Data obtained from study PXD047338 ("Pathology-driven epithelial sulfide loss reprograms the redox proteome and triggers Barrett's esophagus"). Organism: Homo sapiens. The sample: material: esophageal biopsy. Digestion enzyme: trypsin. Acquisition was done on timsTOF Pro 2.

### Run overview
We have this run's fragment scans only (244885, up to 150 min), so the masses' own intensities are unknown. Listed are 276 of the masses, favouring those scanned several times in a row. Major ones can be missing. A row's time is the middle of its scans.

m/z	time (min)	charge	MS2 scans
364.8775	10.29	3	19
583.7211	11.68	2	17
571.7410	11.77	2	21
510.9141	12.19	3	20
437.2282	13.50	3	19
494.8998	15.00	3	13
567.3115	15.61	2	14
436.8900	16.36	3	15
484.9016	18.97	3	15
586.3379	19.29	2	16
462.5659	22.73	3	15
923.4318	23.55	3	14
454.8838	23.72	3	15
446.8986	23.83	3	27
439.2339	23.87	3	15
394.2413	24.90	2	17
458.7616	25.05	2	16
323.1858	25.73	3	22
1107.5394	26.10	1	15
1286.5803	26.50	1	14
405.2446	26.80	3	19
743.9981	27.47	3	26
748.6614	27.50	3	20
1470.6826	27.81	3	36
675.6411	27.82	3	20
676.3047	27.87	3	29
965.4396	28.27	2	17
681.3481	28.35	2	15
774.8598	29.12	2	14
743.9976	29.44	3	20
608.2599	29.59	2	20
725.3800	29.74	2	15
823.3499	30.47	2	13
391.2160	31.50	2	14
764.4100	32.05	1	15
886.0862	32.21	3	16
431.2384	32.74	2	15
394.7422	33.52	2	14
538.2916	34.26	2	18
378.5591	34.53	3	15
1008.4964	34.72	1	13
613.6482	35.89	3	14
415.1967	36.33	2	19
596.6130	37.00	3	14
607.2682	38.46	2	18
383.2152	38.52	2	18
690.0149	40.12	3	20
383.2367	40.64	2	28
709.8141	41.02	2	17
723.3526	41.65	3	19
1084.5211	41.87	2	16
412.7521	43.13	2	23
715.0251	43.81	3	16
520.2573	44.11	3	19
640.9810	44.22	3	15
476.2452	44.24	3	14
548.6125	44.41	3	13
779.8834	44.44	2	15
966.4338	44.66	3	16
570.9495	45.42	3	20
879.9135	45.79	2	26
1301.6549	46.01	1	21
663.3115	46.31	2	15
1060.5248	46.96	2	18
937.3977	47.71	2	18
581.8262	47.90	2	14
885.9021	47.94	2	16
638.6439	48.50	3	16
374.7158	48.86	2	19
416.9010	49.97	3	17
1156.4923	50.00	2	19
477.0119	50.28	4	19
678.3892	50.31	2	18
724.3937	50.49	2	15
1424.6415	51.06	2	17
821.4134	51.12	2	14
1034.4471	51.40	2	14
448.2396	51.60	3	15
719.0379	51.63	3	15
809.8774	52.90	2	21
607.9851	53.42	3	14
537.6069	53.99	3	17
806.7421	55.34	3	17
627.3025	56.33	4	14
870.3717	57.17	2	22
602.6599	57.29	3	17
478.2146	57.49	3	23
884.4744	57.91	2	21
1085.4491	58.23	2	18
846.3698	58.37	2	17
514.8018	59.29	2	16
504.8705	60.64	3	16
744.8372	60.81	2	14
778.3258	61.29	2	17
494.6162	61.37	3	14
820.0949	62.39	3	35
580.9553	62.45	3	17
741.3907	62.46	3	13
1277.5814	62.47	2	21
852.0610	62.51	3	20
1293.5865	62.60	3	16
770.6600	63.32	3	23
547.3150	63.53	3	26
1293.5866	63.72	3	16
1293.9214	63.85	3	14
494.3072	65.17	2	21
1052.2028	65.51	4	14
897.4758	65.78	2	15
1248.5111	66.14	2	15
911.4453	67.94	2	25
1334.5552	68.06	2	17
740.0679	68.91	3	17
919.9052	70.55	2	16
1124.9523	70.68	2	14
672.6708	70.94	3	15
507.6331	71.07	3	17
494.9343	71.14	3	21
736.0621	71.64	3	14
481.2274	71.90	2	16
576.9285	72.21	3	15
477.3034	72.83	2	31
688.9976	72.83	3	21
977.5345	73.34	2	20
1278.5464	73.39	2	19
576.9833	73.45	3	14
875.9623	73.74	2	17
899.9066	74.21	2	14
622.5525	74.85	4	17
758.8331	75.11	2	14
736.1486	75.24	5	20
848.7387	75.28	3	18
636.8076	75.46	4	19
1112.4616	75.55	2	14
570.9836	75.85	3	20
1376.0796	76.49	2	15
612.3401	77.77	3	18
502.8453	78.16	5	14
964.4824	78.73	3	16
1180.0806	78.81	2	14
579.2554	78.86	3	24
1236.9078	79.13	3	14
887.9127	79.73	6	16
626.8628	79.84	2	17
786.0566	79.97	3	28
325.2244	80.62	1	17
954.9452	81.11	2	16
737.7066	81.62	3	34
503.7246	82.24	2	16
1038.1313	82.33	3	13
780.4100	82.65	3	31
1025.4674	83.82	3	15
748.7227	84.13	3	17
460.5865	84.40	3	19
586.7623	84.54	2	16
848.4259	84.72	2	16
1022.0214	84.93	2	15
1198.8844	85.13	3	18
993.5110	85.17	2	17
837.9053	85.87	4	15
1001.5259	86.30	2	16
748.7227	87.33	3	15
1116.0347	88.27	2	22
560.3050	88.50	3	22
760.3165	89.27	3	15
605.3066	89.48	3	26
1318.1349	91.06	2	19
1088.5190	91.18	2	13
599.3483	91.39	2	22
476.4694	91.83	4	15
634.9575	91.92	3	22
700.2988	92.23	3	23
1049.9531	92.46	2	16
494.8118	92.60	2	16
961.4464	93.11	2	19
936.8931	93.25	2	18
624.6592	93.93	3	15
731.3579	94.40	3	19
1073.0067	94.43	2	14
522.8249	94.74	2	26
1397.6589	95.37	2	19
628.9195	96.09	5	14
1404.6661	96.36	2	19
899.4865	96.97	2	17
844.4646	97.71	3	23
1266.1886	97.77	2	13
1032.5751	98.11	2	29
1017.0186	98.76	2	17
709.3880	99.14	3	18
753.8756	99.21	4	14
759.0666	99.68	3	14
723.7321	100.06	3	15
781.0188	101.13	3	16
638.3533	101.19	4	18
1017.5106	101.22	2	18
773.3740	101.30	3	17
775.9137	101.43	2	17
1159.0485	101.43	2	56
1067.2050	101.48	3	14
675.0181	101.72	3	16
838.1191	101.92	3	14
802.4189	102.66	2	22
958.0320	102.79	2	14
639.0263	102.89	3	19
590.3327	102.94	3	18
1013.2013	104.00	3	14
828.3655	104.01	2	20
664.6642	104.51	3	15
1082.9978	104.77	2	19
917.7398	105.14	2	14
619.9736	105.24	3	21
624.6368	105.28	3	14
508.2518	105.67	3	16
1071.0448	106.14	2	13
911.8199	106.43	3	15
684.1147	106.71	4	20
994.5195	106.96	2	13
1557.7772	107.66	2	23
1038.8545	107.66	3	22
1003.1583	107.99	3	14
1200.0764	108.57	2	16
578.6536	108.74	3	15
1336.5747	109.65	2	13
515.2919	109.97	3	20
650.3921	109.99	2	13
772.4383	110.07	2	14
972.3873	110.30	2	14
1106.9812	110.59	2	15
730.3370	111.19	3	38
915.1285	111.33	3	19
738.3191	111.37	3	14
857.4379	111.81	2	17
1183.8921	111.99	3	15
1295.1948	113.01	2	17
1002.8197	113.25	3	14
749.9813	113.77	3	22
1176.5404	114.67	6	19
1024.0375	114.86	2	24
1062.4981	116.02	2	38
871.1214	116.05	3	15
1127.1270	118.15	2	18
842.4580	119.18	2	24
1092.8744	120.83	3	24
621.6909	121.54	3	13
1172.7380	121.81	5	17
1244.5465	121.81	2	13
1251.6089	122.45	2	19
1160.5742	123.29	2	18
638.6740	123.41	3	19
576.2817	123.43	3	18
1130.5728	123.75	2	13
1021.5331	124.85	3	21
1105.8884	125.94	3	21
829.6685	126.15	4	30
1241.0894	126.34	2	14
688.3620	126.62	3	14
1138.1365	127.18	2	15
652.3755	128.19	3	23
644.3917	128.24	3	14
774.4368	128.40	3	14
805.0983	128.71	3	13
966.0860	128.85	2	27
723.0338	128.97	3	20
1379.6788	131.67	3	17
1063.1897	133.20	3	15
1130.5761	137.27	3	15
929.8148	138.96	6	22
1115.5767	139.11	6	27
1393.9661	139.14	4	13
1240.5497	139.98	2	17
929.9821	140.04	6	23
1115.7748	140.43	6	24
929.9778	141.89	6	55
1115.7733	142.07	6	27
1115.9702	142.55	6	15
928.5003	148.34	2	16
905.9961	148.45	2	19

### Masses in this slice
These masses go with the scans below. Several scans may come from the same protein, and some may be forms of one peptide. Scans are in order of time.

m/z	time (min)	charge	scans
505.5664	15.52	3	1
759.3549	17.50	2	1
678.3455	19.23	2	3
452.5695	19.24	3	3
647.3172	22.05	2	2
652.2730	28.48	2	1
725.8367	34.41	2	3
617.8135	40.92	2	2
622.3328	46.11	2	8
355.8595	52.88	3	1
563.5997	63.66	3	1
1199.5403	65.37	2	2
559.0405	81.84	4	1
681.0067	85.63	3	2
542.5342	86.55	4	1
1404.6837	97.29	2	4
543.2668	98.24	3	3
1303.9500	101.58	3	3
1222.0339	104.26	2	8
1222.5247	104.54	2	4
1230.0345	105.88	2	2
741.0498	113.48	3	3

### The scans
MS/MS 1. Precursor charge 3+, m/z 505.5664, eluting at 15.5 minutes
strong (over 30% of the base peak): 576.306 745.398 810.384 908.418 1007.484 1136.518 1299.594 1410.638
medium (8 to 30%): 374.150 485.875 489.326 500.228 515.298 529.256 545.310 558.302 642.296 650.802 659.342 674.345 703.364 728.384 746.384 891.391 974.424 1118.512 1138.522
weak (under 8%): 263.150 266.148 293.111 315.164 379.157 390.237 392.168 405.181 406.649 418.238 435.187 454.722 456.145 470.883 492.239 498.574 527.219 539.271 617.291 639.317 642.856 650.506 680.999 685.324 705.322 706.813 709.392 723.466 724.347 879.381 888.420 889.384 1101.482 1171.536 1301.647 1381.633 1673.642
Ions assigned: 545.31 [y4] | 674.35 [y5] | 745.40 [y6] | 908.42 [y7] | 454.72 [y7^2] | 1007.48 [y8] | 1136.52 [y9] | 1299.59 [y10] | 379.16 [b3] | 891.39 [y7-NH3] | 1118.51 [y9-H2O] | 1410.64 [y11-NH3] | 705.32 [y11-H2O^2] | 293.11 [internal-YE]
Proposed peptide: SQYEVM[Dioxidation]AEQNRK
Match confidence: 0.90
Protein: Keratin, type I cytoskeletal 19 (KRT19, P08727) (or a close relative)

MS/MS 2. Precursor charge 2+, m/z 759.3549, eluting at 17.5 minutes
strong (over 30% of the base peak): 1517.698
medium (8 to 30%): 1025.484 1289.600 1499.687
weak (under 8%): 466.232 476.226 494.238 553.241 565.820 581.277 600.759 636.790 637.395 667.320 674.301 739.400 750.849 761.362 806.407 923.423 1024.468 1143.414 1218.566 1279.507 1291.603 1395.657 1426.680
Ions assigned: 553.24 [y4] | 923.42 [y7] | 1024.47 [y8] | 581.28 [y9^2] | 1218.57 [y10] | 1289.60 [y11] | 494.24 [b5] | 636.79 [y11-NH3^2] | 476.23 [b5-H2O] | 750.85 [p-NH3^2]
Proposed peptide: EVAGHTEQLQM[Dioxidation]SR
Match confidence: 0.85
Protein: Keratin, type I cytoskeletal 19 (KRT19, P08727) (or a close relative)

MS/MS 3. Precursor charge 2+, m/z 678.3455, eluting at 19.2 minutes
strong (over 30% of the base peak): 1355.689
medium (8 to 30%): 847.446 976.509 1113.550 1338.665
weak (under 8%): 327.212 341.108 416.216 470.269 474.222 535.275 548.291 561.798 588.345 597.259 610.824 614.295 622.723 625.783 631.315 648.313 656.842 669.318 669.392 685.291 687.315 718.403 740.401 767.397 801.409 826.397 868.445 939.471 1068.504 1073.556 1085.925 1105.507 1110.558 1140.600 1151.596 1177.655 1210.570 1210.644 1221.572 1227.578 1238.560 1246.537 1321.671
Ions assigned: 718.40 [y6] | 847.45 [y7] | 976.51 [y8] | 1113.55 [y9] | 1227.58 [y10] | 614.30 [y10^2] | 1068.50 [b9] | 1210.57 [y10-NH3] | 1355.69 [p]
Proposed peptide: KNHEEEISTLR
Match confidence: 0.99
Protein: Keratin, type I cytoskeletal 19 (KRT19, P08727) (or a close relative)

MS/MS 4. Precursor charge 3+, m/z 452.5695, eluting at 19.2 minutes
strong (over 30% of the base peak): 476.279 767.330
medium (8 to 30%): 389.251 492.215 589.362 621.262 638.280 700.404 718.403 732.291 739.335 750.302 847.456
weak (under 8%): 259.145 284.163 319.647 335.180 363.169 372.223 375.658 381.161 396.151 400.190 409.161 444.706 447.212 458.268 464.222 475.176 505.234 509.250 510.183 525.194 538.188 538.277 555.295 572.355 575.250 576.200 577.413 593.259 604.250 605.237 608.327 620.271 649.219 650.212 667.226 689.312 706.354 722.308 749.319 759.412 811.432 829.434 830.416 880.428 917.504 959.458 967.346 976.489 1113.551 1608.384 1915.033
Same neutral mass as scan 3, in a different charge state and at about the same time. The peaks in common include that scan's y6, y7, y8 and y9.
Ions assigned: 389.25 [y3] | 476.28 [y4] | 589.36 [y5] | 718.40 [y6] | 847.46 [y7] | 976.49 [y8] | 1113.55 [y9] | 509.25 [b4] | 638.28 [b5] | 319.65 [b5^2] | 767.33 [b6] | 880.43 [b7] | 372.22 [y3-NH3] | 458.27 [y4-H2O] | 700.40 [y6-H2O] | 829.43 [y7-H2O] | 830.42 [y7-NH3] | 959.46 [y8-NH3] | 492.22 [b4-NH3] | 620.27 [b5-H2O] | 621.26 [b5-NH3] | 749.32 [b6-H2O] | 750.30 [b6-NH3] | 375.66 [b6-NH3^2] | 739.34 [a6] | 396.15 [internal-HEE] | 525.19 [internal-HEEE]
Proposed peptide: KNHEEEISTLR
Match confidence: 0.99
Protein: Keratin, type I cytoskeletal 19 (KRT19, P08727) (or a close relative)

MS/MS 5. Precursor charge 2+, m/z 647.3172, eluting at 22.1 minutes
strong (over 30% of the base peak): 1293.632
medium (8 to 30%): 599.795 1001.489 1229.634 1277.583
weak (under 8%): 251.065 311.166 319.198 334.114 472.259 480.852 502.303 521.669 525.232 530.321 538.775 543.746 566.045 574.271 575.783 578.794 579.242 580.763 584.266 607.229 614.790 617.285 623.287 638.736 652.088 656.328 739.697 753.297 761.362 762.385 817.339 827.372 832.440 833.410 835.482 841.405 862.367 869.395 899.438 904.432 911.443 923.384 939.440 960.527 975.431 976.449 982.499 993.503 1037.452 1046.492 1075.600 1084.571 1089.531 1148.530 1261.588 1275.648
Ions assigned: 319.20 [y3] | 832.44 [y8] | 960.53 [y9] | 862.37 [b8] | 975.43 [b9] | 1046.49 [b10] | 574.27 [b11^2] | 472.26 [y9-NH3^2] | 911.44 [b9-CH4SO] | 1293.63 [p]
Proposed peptide: M[Oxidation]ADKDGDLIATK
Match confidence: 0.90
Protein: Calumenin (CALU, O43852)

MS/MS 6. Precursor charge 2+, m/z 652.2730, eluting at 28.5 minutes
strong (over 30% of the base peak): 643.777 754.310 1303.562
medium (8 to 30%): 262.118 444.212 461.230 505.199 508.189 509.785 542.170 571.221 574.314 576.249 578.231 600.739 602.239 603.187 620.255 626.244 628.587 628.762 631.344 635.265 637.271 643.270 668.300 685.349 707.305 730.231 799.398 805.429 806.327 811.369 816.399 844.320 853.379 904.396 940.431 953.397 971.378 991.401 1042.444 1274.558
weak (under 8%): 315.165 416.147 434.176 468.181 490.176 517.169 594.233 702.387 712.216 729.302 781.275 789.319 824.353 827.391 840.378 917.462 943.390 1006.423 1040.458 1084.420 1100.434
Ions assigned: 461.23 [y4] | 574.31 [y5] | 702.39 [y6] | 1042.44 [y9] | 262.12 [b2] | 730.23 [b6] | 971.38 [b8] | 1100.43 [b9] | 315.17 [y3-H2O] | 444.21 [y4-NH3] | 685.35 [y6-NH3] | 799.40 [y7-NH3] | 712.22 [b6-H2O] | 643.27 [p-H2O^2] | 643.78 [p-NH3^2]
Proposed peptide: NFSDNQLQEGK, carrying an aluminium ion in place of three protons (+23.958 Da) at an undetermined site
Match confidence: 0.90
Protein: Transgelin-2 (TAGLN2, P37802)

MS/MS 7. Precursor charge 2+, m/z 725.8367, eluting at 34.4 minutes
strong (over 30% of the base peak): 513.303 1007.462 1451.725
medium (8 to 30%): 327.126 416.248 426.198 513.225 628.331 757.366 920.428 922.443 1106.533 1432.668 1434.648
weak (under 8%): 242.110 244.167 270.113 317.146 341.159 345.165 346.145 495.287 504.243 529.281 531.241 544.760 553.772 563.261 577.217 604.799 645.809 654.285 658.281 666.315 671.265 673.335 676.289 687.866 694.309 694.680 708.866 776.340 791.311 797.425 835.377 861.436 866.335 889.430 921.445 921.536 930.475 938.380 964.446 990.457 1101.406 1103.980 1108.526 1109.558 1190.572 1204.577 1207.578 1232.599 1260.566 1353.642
Ions assigned: 416.25 [y4] | 513.30 [y5] | 628.33 [y6] | 757.37 [y7] | 920.43 [y8] | 1007.46 [y9] | 504.24 [y9^2] | 1106.53 [y10] | 553.77 [y10^2] | 1207.58 [y11] | 531.24 [b6] | 694.31 [b7] | 938.38 [b9] | 495.29 [y5-H2O] | 990.46 [y9-NH3] | 544.76 [y10-H2O^2] | 1190.57 [y11-NH3] | 327.13 [b4-H2O] | 426.20 [b5-H2O] | 513.23 [b6-H2O] | 676.29 [b7-H2O]
Proposed peptide: GDATVSYEDPPTAK
Match confidence: 0.99
Protein: RNA-binding protein EWS (EWSR1, Q01844)

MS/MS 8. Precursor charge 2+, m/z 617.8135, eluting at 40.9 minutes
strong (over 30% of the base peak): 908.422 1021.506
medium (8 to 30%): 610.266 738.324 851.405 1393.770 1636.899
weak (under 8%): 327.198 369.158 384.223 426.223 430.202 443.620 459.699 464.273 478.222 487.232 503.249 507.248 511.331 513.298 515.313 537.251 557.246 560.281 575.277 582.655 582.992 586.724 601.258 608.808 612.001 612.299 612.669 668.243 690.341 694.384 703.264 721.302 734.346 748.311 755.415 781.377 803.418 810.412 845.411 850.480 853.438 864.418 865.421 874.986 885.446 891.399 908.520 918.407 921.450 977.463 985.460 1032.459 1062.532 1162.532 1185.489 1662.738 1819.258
Ions assigned: 610.27 [y5] | 738.32 [y6] | 851.41 [y7] | 908.42 [y8] | 1021.51 [y9] | 327.20 [b3] | 384.22 [b4] | 845.41 [b8] | 430.20 [y4-NH3] | 721.30 [y6-NH3] | 891.40 [y8-NH3] | 608.81 [p-H2O^2]
Proposed peptide: NVIGLQM[Dioxidation]GTNR
Match confidence: 0.90
Protein: Transgelin-2 (TAGLN2, P37802)

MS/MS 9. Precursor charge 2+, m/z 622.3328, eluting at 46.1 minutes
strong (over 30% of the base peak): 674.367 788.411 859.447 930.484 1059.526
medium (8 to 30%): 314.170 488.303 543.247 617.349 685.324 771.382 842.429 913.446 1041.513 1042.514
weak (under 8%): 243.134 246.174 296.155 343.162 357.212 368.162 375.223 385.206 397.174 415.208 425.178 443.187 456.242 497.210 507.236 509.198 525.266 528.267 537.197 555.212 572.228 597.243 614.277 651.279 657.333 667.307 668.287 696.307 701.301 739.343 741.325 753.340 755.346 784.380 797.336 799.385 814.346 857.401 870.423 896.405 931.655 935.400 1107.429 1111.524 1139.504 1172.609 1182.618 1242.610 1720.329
Ions assigned: 375.22 [y3] | 488.30 [y4] | 617.35 [y5] | 674.37 [y6] | 788.41 [y7] | 859.45 [y8] | 930.48 [y9] | 1059.53 [y10] | 1172.61 [y11] | 314.17 [b3] | 385.21 [b4] | 456.24 [b5] | 357.21 [y3-H2O] | 771.38 [y7-NH3] | 1041.51 [y10-H2O] | 296.16 [b3-H2O] | 243.13 [internal-LE]
Proposed peptide: ALEAANGELEVK
Match confidence: 0.99
Protein: Keratin, type I cytoskeletal 19 (KRT19, P08727) (or a close relative)

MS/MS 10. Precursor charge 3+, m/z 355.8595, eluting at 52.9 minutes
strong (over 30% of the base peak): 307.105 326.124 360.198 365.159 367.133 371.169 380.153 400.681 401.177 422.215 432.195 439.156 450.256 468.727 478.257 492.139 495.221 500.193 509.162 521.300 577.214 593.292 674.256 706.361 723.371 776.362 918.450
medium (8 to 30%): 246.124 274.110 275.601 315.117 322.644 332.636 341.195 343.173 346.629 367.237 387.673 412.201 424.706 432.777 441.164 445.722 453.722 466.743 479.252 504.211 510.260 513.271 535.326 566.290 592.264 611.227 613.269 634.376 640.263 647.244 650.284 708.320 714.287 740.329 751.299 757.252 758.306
Ions assigned: nothing assigned
Proposed peptide: not identified

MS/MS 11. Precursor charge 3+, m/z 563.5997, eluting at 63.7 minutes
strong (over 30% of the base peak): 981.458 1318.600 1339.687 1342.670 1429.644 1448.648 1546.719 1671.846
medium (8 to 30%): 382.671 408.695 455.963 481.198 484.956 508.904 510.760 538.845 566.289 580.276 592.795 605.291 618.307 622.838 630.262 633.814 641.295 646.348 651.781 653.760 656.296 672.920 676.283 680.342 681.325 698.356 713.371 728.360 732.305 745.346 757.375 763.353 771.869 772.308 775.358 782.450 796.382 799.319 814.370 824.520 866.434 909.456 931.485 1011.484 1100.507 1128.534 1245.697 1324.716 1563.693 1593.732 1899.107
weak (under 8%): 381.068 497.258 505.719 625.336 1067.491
Ions assigned: 566.29 [y5] | 681.33 [y6] | 866.43 [y8] | 981.46 [y9] | 1128.53 [y10] | 1318.60 [y11] | 1546.72 [y13] | 1429.64 [y12-H2O]
Proposed peptide: AAVEW[Trp->Kynurenin]FDGKDFQGSK
Match confidence: 0.85
Protein: RNA-binding protein EWS (EWSR1, Q01844)

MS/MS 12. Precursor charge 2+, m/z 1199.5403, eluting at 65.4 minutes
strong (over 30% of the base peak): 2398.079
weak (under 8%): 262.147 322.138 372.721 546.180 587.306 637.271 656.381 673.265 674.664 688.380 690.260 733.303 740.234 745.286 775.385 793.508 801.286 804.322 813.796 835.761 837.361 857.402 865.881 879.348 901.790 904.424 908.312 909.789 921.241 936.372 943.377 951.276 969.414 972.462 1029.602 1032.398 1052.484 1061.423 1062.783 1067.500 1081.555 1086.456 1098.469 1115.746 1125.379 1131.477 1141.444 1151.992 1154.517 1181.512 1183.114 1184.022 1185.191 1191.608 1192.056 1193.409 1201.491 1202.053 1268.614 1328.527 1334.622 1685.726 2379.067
Ions assigned: 262.15 [y2] | 587.31 [y5] | 775.39 [y7] | 904.42 [y8] | 1154.52 [y10] | 673.27 [b6] | 1032.40 [b9]
Proposed peptide: NSVDEQEETVISYESTPEVSR
Match confidence: 0.90
Protein: Pleckstrin homology domain-containing family A member 5 (PLEKHA5, Q9HAU0)

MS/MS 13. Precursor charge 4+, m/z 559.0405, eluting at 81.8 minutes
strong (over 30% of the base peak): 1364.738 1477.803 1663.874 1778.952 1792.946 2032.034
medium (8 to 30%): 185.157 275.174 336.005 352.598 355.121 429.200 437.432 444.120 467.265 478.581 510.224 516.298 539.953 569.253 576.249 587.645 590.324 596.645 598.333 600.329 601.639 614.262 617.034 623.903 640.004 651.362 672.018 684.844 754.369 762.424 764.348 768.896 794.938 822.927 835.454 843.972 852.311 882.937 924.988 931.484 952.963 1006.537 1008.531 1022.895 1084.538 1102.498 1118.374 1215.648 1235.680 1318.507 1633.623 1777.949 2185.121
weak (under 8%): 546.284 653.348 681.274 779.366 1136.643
Ions assigned: 275.17 [y2] | 1008.53 [y7] | 1136.64 [y8] | 1235.68 [y9] | 1364.74 [y10] | 1477.80 [y11] | 1663.87 [y13] | 1777.95 [y14] | 924.99 [y15^2] | 794.94 [y12-H2O^2] | 2032.03 [y17-NH3] | 429.20 [internal-GELE]
Proposed peptide: ALEAANGELEVKIRDWYQK
Match confidence: 0.99
Protein: Keratin, type I cytoskeletal 19 (KRT19, P08727) (or a close relative)

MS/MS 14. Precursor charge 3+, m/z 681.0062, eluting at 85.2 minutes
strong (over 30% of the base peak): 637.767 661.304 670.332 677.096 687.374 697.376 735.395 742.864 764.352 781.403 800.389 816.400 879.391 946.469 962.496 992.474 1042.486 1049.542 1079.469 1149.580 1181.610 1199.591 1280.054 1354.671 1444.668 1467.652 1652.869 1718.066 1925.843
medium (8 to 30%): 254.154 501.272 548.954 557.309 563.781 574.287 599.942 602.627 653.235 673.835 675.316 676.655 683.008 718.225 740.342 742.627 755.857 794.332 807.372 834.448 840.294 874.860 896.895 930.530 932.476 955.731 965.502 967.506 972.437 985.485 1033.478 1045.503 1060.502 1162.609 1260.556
Ions assigned: 574.29 [y5] | 687.37 [y6] | 834.45 [y7] | 962.50 [y8] | 1049.54 [y9] | 1162.61 [y10] | 985.49 [y16^2] | 879.39 [b7] | 992.47 [b8] | 675.32 [p-NH3^3]
Proposed peptide: AFKQM[Oxidation]EQISQFLQAAER
Match confidence: 0.90
Protein: Transgelin-2 (TAGLN2, P37802)

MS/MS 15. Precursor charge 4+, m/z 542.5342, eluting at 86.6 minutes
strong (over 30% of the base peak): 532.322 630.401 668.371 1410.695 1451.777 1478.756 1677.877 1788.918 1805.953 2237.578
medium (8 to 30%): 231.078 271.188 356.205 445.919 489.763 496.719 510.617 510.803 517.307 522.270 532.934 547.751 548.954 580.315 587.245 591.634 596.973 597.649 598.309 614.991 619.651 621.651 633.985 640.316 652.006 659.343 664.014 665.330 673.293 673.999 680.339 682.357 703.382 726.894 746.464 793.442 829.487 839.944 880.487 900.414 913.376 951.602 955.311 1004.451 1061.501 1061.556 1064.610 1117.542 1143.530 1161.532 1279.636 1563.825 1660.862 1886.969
Ions assigned: 517.31 [y4] | 630.40 [y5] | 793.44 [y6] | 880.49 [y7] | 1064.61 [y9] | 668.37 [y11^2] | 445.92 [y11^3] | 1563.83 [y13] | 1677.88 [y14] | 1805.95 [y15] | 1660.86 [y14-NH3] | 1788.92 [y15-NH3] | 587.25 [b5-NH3]
Proposed peptide: ITM[Oxidation]QNLN[Deamidated]DRLASYLDKVR
Match confidence: 0.40
Other possibilities: LTM[Oxidation]QNLN[Deamidated]DRLASYLDKVR (0.40); ITM[Oxidation]QN[Deamidated]LNDRLASYLDKVR (0.10)
Protein: Keratin, type I cytoskeletal 19 (KRT19, P08727) (or a close relative)

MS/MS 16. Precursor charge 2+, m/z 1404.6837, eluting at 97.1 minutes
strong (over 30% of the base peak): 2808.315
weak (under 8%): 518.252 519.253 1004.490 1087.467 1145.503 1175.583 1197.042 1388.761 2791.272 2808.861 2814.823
Ions assigned: 518.25 [y5] | 1175.58 [y12] | 1087.47 [b12] | 2808.32 [p]
Proposed peptide: FVSSSSSGAYGGGYGGVLTASDGLLAGNEK
Match confidence: 0.60
Protein: Keratin, type I cytoskeletal 19 (KRT19, P08727) (or a close relative), if the peptide is right

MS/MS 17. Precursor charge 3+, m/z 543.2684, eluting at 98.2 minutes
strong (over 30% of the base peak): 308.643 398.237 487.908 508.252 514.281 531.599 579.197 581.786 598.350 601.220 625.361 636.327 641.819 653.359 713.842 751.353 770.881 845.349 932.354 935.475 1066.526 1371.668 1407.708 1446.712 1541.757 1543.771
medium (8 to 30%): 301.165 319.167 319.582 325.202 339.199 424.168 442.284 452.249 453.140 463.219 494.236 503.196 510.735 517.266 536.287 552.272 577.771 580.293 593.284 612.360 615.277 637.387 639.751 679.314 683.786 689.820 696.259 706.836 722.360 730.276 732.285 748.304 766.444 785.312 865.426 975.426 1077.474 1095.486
Ions assigned: 748.30 [y6] | 975.43 [y8] | 722.36 [y13^2] | 770.88 [y14^2] | 653.36 [b7] | 766.44 [b8] | 615.28 [y5-H2O] | 713.84 [y13-NH3^2] | 536.29 [b6-H2O] | 636.33 [b7-NH3] | 625.36 [a7]
Proposed peptide: SPAGLQVLNDYLADK and an aluminium ion in place of three protons (+23.958 Da), position not fixed by the fragments
Match confidence: 0.40
Protein: Elongation factor 1-beta (EEF1B2, P24534), if the peptide is right

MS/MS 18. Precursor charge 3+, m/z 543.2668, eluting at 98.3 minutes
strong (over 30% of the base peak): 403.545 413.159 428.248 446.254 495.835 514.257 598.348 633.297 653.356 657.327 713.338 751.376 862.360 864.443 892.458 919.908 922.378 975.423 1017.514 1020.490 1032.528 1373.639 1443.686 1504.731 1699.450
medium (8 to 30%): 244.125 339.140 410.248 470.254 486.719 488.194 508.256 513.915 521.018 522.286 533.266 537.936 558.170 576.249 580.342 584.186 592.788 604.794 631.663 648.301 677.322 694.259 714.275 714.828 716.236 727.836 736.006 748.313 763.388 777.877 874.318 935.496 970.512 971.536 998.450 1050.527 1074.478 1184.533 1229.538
Ions assigned: 446.25 [y4] | 748.31 [y6] | 862.36 [y7] | 975.42 [y8] | 1074.48 [y9] | 1443.69 [y13] | 653.36 [b7] | 244.13 [y2-H2O] | 428.25 [y4-H2O] | 1184.53 [y10-H2O] | 713.34 [y13-H2O^2]
Proposed peptide: SPAGLQVLNDYLADK + an aluminium ion in place of three protons (+23.958 Da) (site open)
Match confidence: 0.40
Protein: Elongation factor 1-beta (EEF1B2, P24534), if the peptide is right

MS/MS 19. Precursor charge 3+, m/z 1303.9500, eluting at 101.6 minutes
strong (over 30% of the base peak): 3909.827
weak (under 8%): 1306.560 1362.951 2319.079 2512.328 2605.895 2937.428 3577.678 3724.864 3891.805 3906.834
Ions assigned: 2937.43 [y29]
Proposed peptide: FVSSSSSGAYGGGYGGVLTASDGLLAGNEKLTM[Oxidation]QNLNDR
Match confidence: 0.60
Protein: Keratin, type I cytoskeletal 19 (KRT19, P08727) (or a close relative), if the peptide is right

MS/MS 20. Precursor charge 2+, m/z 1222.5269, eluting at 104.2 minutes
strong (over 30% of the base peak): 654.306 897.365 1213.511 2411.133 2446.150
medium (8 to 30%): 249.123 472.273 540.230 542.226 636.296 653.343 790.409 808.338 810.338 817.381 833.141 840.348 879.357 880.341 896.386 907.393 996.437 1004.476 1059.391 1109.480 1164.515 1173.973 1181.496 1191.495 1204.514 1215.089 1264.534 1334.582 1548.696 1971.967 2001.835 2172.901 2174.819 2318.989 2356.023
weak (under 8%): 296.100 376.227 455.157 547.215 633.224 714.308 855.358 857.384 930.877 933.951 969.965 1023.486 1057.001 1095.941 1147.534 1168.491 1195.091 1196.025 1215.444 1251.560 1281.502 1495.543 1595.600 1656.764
Ions assigned: 540.23 [y5] | 840.35 [y7] | 897.37 [y8] | 996.44 [y9] | 376.23 [b3] | 1334.58 [b11] | 879.36 [y8-H2O] | 880.34 [y8-NH3] | 1164.52 [y11-NH3] | 636.30 [b5-NH3] | 2001.84 [b17-H2O] | 1213.51 [p-H2O^2]
Proposed peptide: VYINYYDM[Oxidation]NAANVGWNN[Deamidated]STFA
Match confidence: 0.50
Other possibilities: VYIN[Deamidated]YYDM[Oxidation]NAANVGWNNSTFA (0.10)
The doubt is over which residue is modified.
Protein: Macrophage migration inhibitory factor (MIF, P14174), if the peptide is right

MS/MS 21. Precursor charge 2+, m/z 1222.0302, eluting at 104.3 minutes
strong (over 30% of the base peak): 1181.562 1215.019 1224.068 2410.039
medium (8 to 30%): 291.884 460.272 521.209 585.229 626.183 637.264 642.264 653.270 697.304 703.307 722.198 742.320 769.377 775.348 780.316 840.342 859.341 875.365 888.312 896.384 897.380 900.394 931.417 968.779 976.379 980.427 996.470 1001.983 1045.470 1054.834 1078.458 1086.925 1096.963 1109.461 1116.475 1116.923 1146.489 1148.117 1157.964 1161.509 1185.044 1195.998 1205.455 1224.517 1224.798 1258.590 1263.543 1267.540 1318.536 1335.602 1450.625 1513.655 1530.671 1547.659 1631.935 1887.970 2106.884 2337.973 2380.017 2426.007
Ions assigned: 896.38 [y8] | 931.42 [b7] | 1078.46 [b8] | 1263.54 [b10] | 1547.66 [b13] | 1530.67 [b13-NH3]
Proposed peptide: VYINYYDM[Oxidation]NAANVGWNNSTFA
Match confidence: 0.60
Protein: Macrophage migration inhibitory factor (MIF, P14174), if the peptide is right

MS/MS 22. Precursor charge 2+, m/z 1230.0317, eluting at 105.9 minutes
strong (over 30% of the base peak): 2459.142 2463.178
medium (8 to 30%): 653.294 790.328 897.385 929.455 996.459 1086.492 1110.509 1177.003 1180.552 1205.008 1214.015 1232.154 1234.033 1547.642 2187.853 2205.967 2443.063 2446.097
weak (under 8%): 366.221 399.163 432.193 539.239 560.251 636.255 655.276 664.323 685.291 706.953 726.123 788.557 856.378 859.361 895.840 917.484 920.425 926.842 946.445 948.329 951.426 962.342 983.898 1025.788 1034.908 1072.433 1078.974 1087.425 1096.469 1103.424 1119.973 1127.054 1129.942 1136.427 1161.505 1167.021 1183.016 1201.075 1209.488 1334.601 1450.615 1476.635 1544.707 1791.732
Ions assigned: 539.24 [y5] | 653.29 [y6] | 1180.55 [y11] | 636.26 [y6-NH3]
Proposed peptide: VYINYYDM[Dioxidation]NAANVGWNNSTFA
Match confidence: 0.30
Other possibilities: VYINYYDMNAANVGW[Dioxidation]NNSTFA (0.05)
The doubt is over which residue is modified.
Protein: Macrophage migration inhibitory factor (MIF, P14174), if the peptide is right

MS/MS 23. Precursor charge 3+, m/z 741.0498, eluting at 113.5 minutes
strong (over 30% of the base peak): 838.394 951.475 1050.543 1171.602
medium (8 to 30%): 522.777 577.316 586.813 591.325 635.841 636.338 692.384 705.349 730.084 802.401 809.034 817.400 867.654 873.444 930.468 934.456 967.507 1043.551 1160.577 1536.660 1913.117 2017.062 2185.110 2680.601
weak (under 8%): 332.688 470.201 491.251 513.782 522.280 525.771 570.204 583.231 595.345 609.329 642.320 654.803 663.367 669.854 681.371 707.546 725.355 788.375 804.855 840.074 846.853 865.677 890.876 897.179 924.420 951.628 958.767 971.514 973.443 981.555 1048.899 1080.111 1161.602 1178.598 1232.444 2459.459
Ions assigned: 609.33 [y5] | 838.39 [y7] | 951.48 [y8] | 1050.54 [y9] | 525.77 [y9^2] | 1178.60 [y10] | 2017.06 [y19] | 705.35 [b7] | 802.40 [b8] | 873.44 [b9] | 930.47 [b10] | 1043.55 [b11] | 522.28 [b11^2] | 1171.60 [b12] | 635.84 [b13^2] | 692.38 [b14^2] | 934.46 [y8-NH3] | 1160.58 [y10-H2O] | 971.51 [b19-H2O^2]
Proposed peptide: GFGDLKSPAGLQVLNDYLADK
Match confidence: 0.99
Protein: Elongation factor 1-beta (EEF1B2, P24534)

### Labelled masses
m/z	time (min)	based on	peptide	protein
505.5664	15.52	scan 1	SQYEVM[Dioxidation]AEQNRK	KRT19 (or a close relative)
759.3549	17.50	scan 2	EVAGHTEQLQM[Dioxidation]SR	KRT19 (or a close relative)
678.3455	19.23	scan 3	KNHEEEISTLR	KRT19 (or a close relative)
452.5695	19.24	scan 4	KNHEEEISTLR	KRT19 (or a close relative)
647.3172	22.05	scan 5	M[Oxidation]ADKDGDLIATK	CALU
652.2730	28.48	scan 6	NFSDNQLQEGK with an aluminium ion in place of three protons (+23.958 Da); the site is not settled	TAGLN2
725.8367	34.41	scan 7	GDATVSYEDPPTAK	EWSR1
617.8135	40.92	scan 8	NVIGLQM[Dioxidation]GTNR	TAGLN2
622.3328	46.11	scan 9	ALEAANGELEVK	KRT19 (or a close relative)
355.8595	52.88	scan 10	no label	-
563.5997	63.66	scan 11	AAVEW[Trp->Kynurenin]FDGKDFQGSK	EWSR1
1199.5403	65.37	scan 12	NSVDEQEETVISYESTPEVSR	PLEKHA5
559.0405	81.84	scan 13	ALEAANGELEVKIRDWYQK	KRT19 (or a close relative)
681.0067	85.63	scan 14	AFKQM[Oxidation]EQISQFLQAAER	TAGLN2
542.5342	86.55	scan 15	ITM[Oxidation]QNLN[Deamidated]DRLASYLDKVR (site uncertain)	KRT19 (or a close relative)
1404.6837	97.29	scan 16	FVSSSSSGAYGGGYGGVLTASDGLLAGNEK (uncertain)	KRT19 (or a close relative), if the peptide is right
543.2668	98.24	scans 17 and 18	SPAGLQVLNDYLADK with an aluminium ion in place of three protons (+23.958 Da); the site is not settled (only a guess)	EEF1B2, if the peptide is right
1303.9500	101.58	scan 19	FVSSSSSGAYGGGYGGVLTASDGLLAGNEKLTM[Oxidation]QNLNDR (uncertain)	KRT19 (or a close relative), if the peptide is right
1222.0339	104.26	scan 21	VYINYYDM[Oxidation]NAANVGWNNSTFA (uncertain)	MIF, if the peptide is right
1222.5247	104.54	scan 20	VYINYYDM[Oxidation]NAANVGWNN[Deamidated]STFA (uncertain)	MIF, if the peptide is right
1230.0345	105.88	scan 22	VYINYYDM[Dioxidation]NAANVGWNNSTFA (only a guess)	MIF, if the peptide is right
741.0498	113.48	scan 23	GFGDLKSPAGLQVLNDYLADK	EEF1B2

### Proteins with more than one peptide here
- Scans 1, 2, 3, 4, 9, 13 and 15: 6 peptides of Keratin, type I cytoskeletal 19 (KRT19, P08727). These scans cover residues 82-118, 216-226, 254-265 and 281-293 of its 400 residues. 1 of the peptides could also come from a close relative. Scans 16 and 19 may belong here too.
- Scans 6, 8 and 14: 3 peptides of Transgelin-2 (TAGLN2, P37802). These scans cover residues 86-102 and 161-182 of its 199 residues.
- Scans 7 and 11: 2 peptides of RNA-binding protein EWS (EWSR1, Q01844). These scans cover residues 411-439 of its 656 residues.